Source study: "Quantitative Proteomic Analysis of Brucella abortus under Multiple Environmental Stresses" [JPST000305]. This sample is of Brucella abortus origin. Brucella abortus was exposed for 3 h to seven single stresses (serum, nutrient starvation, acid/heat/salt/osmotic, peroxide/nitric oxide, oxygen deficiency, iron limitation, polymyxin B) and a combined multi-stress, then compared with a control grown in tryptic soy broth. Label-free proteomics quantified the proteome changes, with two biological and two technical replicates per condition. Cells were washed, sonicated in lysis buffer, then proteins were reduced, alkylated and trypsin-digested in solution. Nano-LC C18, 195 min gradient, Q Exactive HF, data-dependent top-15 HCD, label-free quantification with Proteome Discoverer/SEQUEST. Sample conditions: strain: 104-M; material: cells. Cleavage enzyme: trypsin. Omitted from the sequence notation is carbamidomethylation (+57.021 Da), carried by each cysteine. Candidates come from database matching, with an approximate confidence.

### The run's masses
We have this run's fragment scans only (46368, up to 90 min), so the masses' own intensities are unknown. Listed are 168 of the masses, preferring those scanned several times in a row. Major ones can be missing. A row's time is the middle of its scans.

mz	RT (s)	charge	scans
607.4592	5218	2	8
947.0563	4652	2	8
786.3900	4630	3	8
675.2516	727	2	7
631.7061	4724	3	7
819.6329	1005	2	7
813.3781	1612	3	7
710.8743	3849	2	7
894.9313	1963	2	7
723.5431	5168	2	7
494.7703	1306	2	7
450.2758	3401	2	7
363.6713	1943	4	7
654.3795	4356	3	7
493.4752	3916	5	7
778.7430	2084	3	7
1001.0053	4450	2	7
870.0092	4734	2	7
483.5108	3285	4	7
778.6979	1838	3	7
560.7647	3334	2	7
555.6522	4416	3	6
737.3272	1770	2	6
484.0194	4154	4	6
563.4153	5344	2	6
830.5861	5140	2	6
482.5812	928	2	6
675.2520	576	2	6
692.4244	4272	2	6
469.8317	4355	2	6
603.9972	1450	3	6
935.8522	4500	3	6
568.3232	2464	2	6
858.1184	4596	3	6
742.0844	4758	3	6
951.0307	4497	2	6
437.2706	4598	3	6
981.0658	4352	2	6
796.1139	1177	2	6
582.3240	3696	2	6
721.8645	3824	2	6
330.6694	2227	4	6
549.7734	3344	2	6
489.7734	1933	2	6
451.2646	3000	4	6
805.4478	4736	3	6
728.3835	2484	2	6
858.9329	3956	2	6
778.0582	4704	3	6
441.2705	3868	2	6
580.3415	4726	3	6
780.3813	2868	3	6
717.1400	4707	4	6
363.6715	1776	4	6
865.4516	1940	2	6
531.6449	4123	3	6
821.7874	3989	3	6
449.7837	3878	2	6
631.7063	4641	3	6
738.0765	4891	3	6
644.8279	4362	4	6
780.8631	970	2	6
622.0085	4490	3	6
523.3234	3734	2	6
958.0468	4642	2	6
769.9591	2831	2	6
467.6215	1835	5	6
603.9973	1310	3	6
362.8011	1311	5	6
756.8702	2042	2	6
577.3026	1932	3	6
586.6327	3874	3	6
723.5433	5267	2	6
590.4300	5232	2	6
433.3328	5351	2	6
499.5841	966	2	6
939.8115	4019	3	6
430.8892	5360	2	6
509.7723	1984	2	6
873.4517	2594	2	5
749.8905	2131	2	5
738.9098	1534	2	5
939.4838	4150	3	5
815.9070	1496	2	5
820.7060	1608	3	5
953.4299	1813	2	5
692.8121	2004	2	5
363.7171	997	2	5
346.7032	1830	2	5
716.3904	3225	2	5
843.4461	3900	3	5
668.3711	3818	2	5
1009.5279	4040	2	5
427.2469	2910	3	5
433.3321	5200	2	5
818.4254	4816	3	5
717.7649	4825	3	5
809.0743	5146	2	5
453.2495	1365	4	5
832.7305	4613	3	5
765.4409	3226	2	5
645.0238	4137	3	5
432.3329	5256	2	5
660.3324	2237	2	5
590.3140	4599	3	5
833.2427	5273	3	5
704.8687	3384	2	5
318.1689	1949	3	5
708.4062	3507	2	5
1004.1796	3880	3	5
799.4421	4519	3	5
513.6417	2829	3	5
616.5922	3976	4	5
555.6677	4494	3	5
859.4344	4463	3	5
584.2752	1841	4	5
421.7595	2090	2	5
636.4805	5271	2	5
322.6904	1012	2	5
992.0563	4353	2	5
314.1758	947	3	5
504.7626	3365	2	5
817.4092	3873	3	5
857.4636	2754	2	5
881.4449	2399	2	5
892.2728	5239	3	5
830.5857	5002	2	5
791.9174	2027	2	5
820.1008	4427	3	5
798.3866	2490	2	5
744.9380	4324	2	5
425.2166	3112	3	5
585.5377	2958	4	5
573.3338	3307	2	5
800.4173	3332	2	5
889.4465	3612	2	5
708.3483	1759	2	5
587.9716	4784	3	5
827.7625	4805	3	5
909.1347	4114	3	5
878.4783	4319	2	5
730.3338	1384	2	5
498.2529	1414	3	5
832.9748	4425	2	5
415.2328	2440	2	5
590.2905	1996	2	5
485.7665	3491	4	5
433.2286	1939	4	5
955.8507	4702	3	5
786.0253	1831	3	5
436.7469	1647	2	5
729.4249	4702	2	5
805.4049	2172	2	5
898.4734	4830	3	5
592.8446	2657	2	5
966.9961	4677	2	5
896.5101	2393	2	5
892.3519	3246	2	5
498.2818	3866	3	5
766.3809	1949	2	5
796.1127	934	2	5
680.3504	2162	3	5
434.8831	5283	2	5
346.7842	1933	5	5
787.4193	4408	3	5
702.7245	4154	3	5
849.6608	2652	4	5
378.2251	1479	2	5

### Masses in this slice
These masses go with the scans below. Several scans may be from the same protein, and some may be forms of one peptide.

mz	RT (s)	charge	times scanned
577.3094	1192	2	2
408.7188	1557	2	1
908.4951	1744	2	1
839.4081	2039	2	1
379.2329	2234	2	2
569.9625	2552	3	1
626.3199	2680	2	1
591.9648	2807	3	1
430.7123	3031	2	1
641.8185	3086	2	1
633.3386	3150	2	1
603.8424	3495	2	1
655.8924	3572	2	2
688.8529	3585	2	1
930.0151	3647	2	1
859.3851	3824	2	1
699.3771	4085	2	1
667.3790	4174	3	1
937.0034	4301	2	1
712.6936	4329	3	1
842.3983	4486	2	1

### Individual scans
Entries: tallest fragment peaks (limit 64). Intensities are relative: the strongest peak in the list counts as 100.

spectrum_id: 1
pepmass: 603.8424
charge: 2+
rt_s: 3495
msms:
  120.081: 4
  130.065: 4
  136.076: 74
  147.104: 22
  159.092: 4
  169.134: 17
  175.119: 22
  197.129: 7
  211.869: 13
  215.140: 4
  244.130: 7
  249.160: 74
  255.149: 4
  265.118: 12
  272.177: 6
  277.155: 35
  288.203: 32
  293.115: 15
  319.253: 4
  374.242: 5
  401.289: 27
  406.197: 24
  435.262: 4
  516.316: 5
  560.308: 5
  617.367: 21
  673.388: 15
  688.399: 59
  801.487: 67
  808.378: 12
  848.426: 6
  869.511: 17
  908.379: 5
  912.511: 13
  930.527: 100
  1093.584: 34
Candidates:
#1 IYEIATDLIR - 99%
Source protein: Replicative DNA helicase (dnaB, Q57ER7)
Labelled peaks: 175.119 = y1 +R | 288.203 = y2 +I | 401.289 = y3 +L | 516.316 = y4 +D | 617.367 = y5 +T | 688.399 = y6 +A | 801.487 = y7 +I | 930.527 = y8 +E | 1093.584 = y9 +Y | 277.155 = b2 +IY | 406.197 = b3 +E | 912.511 = y8-H2O | 249.160 = a2 | 265.118 = internal-YE-CO | 293.115 = internal-YE | 136.076 = imm Y

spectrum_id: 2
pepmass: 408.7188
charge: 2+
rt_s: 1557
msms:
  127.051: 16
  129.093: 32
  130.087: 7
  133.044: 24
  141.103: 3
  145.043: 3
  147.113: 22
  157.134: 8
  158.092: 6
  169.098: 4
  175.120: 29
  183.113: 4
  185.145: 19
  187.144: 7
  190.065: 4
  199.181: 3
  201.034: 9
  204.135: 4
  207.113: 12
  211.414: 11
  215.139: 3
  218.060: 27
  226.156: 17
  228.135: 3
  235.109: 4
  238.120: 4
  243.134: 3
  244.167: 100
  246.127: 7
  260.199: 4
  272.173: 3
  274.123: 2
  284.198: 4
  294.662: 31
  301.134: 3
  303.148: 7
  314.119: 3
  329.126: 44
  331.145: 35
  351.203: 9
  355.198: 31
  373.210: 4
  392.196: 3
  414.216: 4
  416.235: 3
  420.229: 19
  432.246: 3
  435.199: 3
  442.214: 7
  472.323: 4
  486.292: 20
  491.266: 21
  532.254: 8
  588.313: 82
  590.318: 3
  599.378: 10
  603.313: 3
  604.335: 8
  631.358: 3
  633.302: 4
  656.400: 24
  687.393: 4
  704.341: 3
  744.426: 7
Candidates: unidentified

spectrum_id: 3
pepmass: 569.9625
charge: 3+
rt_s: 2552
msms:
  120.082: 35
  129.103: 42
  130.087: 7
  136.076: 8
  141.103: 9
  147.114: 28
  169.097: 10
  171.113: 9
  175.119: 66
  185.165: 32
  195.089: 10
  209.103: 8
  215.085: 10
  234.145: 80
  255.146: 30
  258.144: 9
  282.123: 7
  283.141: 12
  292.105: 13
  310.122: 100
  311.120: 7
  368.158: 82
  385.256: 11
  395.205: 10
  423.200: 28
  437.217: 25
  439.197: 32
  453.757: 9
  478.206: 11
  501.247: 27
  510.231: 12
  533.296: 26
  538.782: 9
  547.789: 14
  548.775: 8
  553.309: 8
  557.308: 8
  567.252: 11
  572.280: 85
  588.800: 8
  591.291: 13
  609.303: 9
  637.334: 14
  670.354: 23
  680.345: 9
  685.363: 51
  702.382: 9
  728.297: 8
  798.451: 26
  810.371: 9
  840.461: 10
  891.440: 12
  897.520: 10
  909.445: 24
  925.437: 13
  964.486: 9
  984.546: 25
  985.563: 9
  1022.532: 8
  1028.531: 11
Candidates:
#1 DGHLSGISTGIHALDSK - 99%
Source protein: Replicative DNA helicase (dnaB, Q57ER7)
Labelled peaks: 147.114 = y1 +K | 234.145 = y2 +S | 533.296 = y5 +ALD | 670.354 = y6 +H | 840.461 = y8 +GI | 1028.531 = y10 +ST | 423.200 = b4 | 510.231 = b5 +S | 567.252 = b6 +G | 680.345 = b7 +I | 925.437 = b10 +STG | 129.103 = y1-H2O | 130.087 = y1-NH3 | 258.144 = y5-H2O++ | 292.105 = b3-H2O | 282.123 = a3 | 395.205 = a4 | 437.217 = internal-HALD

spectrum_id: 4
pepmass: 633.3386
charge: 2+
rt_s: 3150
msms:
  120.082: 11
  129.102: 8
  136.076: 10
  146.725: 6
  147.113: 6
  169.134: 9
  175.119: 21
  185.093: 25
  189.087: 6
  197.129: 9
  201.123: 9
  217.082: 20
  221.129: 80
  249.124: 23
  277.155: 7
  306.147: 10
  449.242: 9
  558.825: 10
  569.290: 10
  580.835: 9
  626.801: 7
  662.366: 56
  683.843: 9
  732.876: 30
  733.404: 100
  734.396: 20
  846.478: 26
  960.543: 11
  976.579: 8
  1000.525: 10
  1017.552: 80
Candidates:
#1 TFGNLAGTMVVR - 99%
Source protein: Cobalt ABC transporter, permease protein (BruAb1_1364, Q57CD9)
Labelled peaks: 175.119 = y1 +R | 662.366 = y6 | 733.404 = y7 +A | 1017.552 = y10 +GNL | 249.124 = b2 +TF | 306.147 = b3 +G | 1000.525 = y10-NH3 | 221.129 = a2 | 120.082 = imm F

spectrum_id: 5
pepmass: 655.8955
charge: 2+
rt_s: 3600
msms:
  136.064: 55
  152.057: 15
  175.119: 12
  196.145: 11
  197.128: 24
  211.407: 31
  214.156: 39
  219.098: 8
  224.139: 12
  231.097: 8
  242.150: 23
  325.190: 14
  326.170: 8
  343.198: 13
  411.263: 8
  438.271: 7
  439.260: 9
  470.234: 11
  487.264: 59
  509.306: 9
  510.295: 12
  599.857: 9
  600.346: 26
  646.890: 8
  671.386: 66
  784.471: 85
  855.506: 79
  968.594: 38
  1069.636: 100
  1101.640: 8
Candidates:
#1 QLTLALALPQSR - 99%
Source protein: Transcriptional regulator, MarR family (BruAb1_1511, Q57BZ5)
Labelled peaks: 175.119 = y1 +R | 487.264 = y4 +PQS | 600.346 = y5 +L | 671.386 = y6 +A | 784.471 = y7 +L | 855.506 = y8 +A | 968.594 = y9 +L | 1069.636 = y10 +T | 242.150 = b2 +QL | 343.198 = b3 +T | 470.234 = y4-NH3 | 224.139 = b2-H2O | 325.190 = b3-H2O | 326.170 = b3-NH3 | 438.271 = b4-H2O | 439.260 = b4-NH3 | 509.306 = b5-H2O | 510.295 = b5-NH3 | 214.156 = a2 | 646.890 = precursor-H2O++

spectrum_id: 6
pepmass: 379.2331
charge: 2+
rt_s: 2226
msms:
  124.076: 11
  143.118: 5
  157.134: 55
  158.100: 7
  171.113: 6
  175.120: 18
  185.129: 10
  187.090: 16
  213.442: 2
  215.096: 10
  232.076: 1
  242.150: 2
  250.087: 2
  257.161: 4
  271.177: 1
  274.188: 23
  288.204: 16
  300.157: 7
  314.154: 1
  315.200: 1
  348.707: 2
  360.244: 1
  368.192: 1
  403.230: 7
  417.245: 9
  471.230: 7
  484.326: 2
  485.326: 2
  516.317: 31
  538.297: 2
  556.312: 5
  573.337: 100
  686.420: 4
Candidates:
#1 ALGLEVR - 99%
Source protein: Fosfomycin resistance family protein (BruAb2_0646, Q577X7)
Labelled peaks: 175.120 = y1 +R | 274.188 = y2 +V | 403.230 = y3 +E | 516.317 = y4 +L | 573.337 = y5 +G | 686.420 = y6 +L | 185.129 = b2 +AL | 242.150 = b3 +G | 257.161 = y2-NH3 | 556.312 = y5-NH3 | 157.134 = a2 | 143.118 = internal-LG-CO | 171.113 = internal-LG | 300.157 = internal-GLE

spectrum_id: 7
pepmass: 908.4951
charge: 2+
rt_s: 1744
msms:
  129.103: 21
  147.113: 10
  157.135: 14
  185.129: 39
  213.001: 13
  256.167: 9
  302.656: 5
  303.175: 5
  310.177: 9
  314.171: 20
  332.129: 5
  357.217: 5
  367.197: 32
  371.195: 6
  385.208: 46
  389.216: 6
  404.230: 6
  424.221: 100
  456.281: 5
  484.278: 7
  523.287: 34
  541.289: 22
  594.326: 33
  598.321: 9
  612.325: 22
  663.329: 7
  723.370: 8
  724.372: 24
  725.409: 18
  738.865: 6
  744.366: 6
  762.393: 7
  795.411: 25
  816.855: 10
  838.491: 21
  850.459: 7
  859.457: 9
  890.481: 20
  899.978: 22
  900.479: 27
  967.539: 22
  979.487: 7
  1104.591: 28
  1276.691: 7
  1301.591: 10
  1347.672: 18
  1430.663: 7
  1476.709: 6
Candidates: unknown
Some peaks fit a peptide that may have been co-isolated: VKLENEHEIIAHTAGR [z=2] - 303.175 = y3 | 612.325 = y6 | 725.409 = y7 | 838.491 = y8 | 979.487 = b8 | 1104.591 = y10 | 1276.691 = b11 | 1347.672 = y12

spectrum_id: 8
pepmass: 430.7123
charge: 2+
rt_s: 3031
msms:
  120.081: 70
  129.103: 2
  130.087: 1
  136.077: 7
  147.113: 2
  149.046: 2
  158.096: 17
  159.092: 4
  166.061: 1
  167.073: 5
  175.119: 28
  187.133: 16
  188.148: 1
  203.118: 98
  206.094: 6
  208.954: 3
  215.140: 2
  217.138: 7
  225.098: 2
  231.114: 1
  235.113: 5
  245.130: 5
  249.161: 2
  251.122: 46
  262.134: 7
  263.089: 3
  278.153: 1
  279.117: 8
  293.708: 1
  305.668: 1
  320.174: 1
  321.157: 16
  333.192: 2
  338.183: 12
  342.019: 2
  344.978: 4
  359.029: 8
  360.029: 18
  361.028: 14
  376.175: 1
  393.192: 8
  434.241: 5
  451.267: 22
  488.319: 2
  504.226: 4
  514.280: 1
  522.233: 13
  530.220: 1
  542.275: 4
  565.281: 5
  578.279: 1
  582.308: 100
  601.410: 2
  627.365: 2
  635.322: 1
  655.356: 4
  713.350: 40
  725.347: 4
Candidates: no peptide assigned
Some peaks fit a peptide that may have been co-isolated: ISHFGLLEMSR [z=3] - 175.119 = y1 | 338.183 = b3 | 393.192 = y3 | 522.233 = y4 | 542.275 = b5 | 635.322 = y5 | 655.356 = b6

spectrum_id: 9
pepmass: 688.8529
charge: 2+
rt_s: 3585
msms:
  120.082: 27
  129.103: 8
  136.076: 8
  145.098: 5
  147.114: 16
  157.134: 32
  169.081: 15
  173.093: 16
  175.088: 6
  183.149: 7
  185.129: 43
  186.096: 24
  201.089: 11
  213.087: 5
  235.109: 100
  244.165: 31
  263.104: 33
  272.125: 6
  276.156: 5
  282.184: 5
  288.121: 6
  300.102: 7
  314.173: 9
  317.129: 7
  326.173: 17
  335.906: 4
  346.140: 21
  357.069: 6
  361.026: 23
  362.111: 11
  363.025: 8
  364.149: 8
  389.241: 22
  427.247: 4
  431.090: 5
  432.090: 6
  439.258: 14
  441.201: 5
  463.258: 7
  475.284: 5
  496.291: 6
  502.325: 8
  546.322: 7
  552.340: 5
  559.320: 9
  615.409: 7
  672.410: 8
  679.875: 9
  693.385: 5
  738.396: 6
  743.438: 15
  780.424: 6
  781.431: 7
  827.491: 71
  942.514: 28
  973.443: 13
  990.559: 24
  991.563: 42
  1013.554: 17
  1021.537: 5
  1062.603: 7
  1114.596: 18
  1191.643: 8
Candidates:
#1 DFTADPDLILEK - 99%
Source protein: Transcriptional regulator, MarR family (BruAb1_1511, Q57BZ5)
Labelled peaks: 147.114 = y1 +K | 276.156 = y2 +E | 389.241 = y3 +L | 502.325 = y4 +I | 615.409 = y5 +L | 827.491 = y7 +PD | 942.514 = y8 +D | 1013.554 = y9 +A | 1114.596 = y10 +T | 263.104 = b2 +DF | 364.149 = b3 +T | 129.103 = y1-H2O | 346.140 = b3-H2O | 235.109 = a2 | 145.098 = internal-TA-CO | 173.093 = internal-TA | 213.087 = internal-DP | 288.121 = internal-TAD | 326.173 = internal-PDL | 439.258 = internal-PDLI | 441.201 = internal-DPDL | 552.340 = internal-PDLIL | 120.082 = imm F

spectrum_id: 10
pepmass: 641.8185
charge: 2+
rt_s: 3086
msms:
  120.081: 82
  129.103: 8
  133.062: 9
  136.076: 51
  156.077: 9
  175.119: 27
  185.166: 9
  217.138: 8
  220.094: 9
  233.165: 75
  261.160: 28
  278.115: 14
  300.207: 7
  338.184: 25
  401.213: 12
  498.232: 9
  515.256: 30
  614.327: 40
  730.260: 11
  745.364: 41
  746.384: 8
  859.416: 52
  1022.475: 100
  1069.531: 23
Candidates:
#1 FLYNMVNPER - 99%
Source protein: Transcriptional regulator, MarR family (BruAb1_1511, Q57BZ5)
Labelled peaks: 175.119 = y1 +R | 401.213 = y3 +PE | 515.256 = y4 +N | 614.327 = y5 +V | 745.364 = y6 +M | 859.416 = y7 +N | 1022.475 = y8 +Y | 261.160 = b2 +FL | 498.232 = y4-NH3 | 233.165 = a2 | 278.115 = internal-YN | 120.081 = imm F | 136.076 = imm Y

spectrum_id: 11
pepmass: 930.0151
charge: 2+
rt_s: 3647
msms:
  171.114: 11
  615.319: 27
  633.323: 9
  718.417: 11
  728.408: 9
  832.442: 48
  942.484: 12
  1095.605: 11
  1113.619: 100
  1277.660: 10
Candidates:
#1 TPLYSALPALPTGTVTEK - 60%
Source protein: Glutamine amidotransferase domain-containing protein (BruAb1_1548, Q57BV9), if the peptide is right
Labelled peaks: 832.442 = y8 | 1113.619 = y11 +PAL | 633.323 = b6 | 1095.605 = y11-H2O | 615.319 = b6-H2O | 728.408 = b7-H2O | 171.114 = a2

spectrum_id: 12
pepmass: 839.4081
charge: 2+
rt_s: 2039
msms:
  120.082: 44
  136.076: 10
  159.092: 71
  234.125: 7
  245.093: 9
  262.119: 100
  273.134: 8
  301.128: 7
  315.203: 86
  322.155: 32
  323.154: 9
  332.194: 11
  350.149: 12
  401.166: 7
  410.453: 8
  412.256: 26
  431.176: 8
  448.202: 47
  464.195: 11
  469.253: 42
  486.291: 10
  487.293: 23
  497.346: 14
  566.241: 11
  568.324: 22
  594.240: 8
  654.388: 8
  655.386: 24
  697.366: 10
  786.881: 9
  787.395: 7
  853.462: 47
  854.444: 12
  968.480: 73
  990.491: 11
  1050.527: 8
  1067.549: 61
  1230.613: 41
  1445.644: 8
Candidates: unidentified

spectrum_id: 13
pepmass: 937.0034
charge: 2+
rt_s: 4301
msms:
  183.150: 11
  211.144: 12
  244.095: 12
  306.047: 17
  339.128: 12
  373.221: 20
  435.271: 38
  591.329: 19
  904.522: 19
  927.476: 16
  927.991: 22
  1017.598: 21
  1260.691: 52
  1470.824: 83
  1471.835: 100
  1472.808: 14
Candidates:
#1 QDGTPINELSLIAFPTR selected as M+1 - 90%
Source protein: Glutamine amidotransferase domain-containing protein (BruAb1_1548, Q57BV9)
Labelled peaks: 373.221 = y3 +PTR | 591.329 = y5 +AF | 904.522 = y8 +SLI | 1017.598 = y9 +L | 1260.691 = y11 +NE | 1470.824 = y13 +PI | 244.095 = b2 +QD | 927.476 = precursor-H2O++ | 927.991 = precursor-NH3++ | 183.150 = internal-PI-CO | 211.144 = internal-PI | 1471.835 = y13 13C

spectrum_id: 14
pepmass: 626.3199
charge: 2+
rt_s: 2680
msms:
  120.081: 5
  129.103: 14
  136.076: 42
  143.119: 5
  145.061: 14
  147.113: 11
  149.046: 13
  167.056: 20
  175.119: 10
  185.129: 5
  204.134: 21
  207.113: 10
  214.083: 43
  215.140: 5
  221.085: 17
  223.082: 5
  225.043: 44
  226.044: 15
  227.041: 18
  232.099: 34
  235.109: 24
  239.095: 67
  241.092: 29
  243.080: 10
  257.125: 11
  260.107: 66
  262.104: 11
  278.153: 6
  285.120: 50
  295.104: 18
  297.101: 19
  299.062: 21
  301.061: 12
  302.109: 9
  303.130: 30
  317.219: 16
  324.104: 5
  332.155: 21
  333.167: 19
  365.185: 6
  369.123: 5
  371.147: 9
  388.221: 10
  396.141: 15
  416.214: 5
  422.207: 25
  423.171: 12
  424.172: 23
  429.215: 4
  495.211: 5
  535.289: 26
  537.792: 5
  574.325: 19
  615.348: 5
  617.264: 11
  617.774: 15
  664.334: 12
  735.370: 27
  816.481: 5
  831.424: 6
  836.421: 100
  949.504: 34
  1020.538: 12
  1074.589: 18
Candidates:
#1 SGSAITAEIGSMK - 99%
Source protein: Hypothetical toulene ABC transporter, permease protein (BruAb1_1024, Q57DB0)
Labelled peaks: 147.113 = y1 +K | 278.153 = y2 +M | 365.185 = y3 +S | 422.207 = y4 +G | 535.289 = y5 +I | 664.334 = y6 +E | 735.370 = y7 +A | 836.421 = y8 +T | 949.504 = y9 +I | 1020.538 = y10 +A | 145.061 = b2 +SG | 303.130 = b4 +SA | 416.214 = b5 +I | 129.103 = y1-H2O | 214.083 = b3-H2O | 285.120 = b4-H2O | 388.221 = a5

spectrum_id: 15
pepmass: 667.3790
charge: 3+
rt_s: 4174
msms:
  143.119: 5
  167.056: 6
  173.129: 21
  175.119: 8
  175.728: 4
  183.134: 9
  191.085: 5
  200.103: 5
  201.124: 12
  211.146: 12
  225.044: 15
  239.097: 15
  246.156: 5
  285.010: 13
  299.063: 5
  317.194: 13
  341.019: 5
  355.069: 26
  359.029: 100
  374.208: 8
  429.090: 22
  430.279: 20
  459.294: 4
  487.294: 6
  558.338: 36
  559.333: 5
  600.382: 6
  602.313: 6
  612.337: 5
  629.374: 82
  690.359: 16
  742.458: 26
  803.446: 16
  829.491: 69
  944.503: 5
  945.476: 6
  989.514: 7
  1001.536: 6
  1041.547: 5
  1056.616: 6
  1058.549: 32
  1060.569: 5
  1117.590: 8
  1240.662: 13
Candidates:
#1 IPLYIDQTGGISIAQLAAR - 99%
Source protein: Replicative DNA helicase (dnaB, Q57ER7)
Labelled peaks: 175.119 = y1 +R | 246.156 = y2 +A | 317.194 = y3 +A | 430.279 = y4 +L | 558.338 = y5 +Q | 629.374 = y6 +A | 742.458 = y7 +I | 829.491 = y8 +S | 1056.616 = y11 +GGI | 211.146 = b2 +IP | 487.294 = b4 +LY | 600.382 = b5 +I | 944.503 = b8 +DQT | 1001.536 = b9 +G | 1058.549 = b10 +G | 1240.662 = b12-H2O | 459.294 = a4 | 173.129 = internal-IS-CO | 200.103 = internal-AQ | 201.124 = internal-IS | 374.208 = internal-PLY

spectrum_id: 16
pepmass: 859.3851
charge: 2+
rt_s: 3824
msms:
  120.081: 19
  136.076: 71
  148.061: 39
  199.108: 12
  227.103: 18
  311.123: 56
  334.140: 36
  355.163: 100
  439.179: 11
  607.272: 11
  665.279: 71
Candidates:
#1 FADLADGSYLPEQYE - 90%
Source protein: Replicative DNA helicase (dnaB, Q57ER7)
Labelled peaks: 148.061 = y1 +E | 311.123 = y2 +Y | 439.179 = y3 +Q | 665.279 = y5 +PE | 334.140 = b3 +FAD | 199.108 = internal-PE-CO | 227.103 = internal-PE | 355.163 = internal-PEQ | 120.081 = imm F | 136.076 = imm Y

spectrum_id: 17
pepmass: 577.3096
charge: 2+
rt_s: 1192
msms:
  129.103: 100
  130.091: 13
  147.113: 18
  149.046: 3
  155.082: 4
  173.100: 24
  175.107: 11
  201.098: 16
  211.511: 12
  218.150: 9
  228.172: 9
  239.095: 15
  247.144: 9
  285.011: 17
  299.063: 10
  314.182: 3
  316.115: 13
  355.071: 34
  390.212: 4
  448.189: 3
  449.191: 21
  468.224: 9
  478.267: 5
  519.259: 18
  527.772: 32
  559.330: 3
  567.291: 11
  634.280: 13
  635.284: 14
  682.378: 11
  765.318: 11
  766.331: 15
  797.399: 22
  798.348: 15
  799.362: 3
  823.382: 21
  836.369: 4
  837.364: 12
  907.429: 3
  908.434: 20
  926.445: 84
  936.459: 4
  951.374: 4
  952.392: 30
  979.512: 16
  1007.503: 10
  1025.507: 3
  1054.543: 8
Candidates: none found

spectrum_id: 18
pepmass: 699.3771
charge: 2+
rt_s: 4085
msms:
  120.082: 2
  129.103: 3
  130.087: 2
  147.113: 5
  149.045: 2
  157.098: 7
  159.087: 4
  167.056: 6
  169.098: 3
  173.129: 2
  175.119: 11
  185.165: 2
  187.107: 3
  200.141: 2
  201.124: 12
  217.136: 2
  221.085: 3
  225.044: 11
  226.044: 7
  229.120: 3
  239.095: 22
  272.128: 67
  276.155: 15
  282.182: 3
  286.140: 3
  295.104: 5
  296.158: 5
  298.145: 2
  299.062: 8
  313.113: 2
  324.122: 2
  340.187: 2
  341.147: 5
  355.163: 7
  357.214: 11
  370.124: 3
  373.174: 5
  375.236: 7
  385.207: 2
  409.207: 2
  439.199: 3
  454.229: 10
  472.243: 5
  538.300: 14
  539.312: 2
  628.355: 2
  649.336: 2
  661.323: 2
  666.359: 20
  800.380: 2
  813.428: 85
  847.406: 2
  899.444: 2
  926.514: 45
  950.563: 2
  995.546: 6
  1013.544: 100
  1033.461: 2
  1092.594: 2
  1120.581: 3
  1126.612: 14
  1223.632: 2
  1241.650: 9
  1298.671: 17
Candidates:
#1 VGDLSIFQYVTR - 99%
Source protein: Replicative DNA helicase (dnaB, Q57ER7)
Labelled peaks: 175.119 = y1 +R | 375.236 = y3 +VT | 538.300 = y4 +Y | 666.359 = y5 +Q | 813.428 = y6 +F | 926.514 = y7 +I | 1013.544 = y8 +S | 1126.612 = y9 +L | 1241.650 = y10 +D | 1298.671 = y11 +G | 157.098 = b2 +VG | 272.128 = b3 +D | 385.207 = b4 +L | 472.243 = b5 +S | 1223.632 = b11 | 649.336 = y5-NH3 | 995.546 = y8-H2O | 454.229 = b5-H2O | 129.103 = a2 | 357.214 = a4 | 173.129 = internal-LS-CO | 201.124 = internal-LS | 229.120 = internal-DL | 286.140 = internal-GDL | 373.174 = internal-GDLS | 439.199 = internal-FQY | 120.082 = imm F

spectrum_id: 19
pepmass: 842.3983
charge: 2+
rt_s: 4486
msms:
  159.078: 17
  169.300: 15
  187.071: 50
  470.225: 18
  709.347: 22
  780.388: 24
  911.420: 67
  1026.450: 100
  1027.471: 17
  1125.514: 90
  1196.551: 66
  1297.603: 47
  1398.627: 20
Candidates:
#1 DAVTTAVDMANAAFMR - 99%
Source protein: Replicative DNA helicase (dnaB, Q57ER7)
Labelled peaks: 709.347 = y6 | 780.388 = y7 +A | 911.420 = y8 +M | 1026.450 = y9 +D | 1125.514 = y10 +V | 1196.551 = y11 +A | 1297.603 = y12 +T | 187.071 = b2 +DA | 470.225 = b5-H2O | 159.078 = a2

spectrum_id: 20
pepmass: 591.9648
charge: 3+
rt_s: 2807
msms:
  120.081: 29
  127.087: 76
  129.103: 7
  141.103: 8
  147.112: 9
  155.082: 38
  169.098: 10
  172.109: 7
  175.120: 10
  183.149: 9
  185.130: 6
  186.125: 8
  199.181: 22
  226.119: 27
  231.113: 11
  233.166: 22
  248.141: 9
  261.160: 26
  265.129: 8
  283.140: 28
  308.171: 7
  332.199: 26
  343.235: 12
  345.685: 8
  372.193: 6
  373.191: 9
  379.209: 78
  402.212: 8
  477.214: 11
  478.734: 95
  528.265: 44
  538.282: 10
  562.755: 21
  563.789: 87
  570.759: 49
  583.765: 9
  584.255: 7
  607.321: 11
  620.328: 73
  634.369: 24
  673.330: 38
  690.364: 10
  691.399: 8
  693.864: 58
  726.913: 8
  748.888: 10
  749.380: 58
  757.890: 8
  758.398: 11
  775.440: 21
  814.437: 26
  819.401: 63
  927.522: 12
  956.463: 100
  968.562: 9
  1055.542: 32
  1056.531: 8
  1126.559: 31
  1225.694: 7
Candidates: unidentified

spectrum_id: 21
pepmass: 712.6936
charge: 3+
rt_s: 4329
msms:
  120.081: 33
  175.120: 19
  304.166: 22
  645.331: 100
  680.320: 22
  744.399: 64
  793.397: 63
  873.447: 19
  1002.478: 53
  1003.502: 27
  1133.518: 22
Candidates:
#1 GVHEAWLPLMEEVGNAVER - 99%
Source protein: Hypothetical toulene ABC transporter, permease protein (BruAb1_1024, Q57DB0)
Labelled peaks: 175.120 = y1 +R | 304.166 = y2 +E | 645.331 = y6 | 744.399 = y7 +V | 873.447 = y8 +E | 1002.478 = y9 +E | 1133.518 = y10 +M | 680.320 = b6 | 793.397 = b7 +L

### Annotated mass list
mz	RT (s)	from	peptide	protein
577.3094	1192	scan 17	unlabelled	-
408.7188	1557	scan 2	unlabelled	-
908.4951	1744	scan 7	unlabelled	-
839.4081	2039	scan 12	unlabelled	-
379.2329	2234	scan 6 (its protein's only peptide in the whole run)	ALGLEVR	Fosfomycin resistance family protein (Q577X7) (rests on one peptide)
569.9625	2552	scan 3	DGHLSGISTGIHALDSK	dnaB
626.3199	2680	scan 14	SGSAITAEIGSMK	Hypothetical toulene ABC transporter, permease protein (Q57DB0)
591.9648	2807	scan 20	unlabelled	-
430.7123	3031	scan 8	unlabelled	-
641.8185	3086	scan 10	FLYNMVNPER	Transcriptional regulator, MarR family (Q57BZ5)
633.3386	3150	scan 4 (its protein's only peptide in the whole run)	TFGNLAGTMVVR	Cobalt ABC transporter, permease protein (Q57CD9) (rests on one peptide)
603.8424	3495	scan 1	IYEIATDLIR	dnaB
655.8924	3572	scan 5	QLTLALALPQSR	Transcriptional regulator, MarR family (Q57BZ5)
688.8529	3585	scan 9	DFTADPDLILEK	Transcriptional regulator, MarR family (Q57BZ5)
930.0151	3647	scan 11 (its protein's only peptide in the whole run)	TPLYSALPALPTGTVTEK (uncertain)	Glutamine amidotransferase domain-containing protein (Q57BV9), if the peptide is right (rests on one peptide)
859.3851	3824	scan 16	FADLADGSYLPEQYE	dnaB
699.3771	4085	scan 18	VGDLSIFQYVTR	dnaB
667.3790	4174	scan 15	IPLYIDQTGGISIAQLAAR	dnaB
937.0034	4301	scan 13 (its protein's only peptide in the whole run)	QDGTPINELSLIAFPTR selected as M+1	Glutamine amidotransferase domain-containing protein (Q57BV9) (rests on one peptide)
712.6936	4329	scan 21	GVHEAWLPLMEEVGNAVER	Hypothetical toulene ABC transporter, permease protein (Q57DB0)
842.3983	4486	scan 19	DAVTTAVDMANAAFMR	dnaB

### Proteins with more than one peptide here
- Scans 1, 3, 15, 16, 18 and 19: 6 peptides of Replicative DNA helicase (dnaB, Q57ER7). These scans cover residues 64-73, 93-104, 180-212, 316-334 and 487-501 of its 501 residues.
- Scans 5, 9 and 10: 3 peptides of Transcriptional regulator, MarR family (BruAb1_1511, Q57BZ5). These scans cover residues 34-45, 116-127 and 147-156 of its 179 residues.
- Scans 14 and 21: 2 peptides of Hypothetical toulene ABC transporter, permease protein (BruAb1_1024, Q57DB0). These scans cover residues 96-114 and 242-254 of its 391 residues.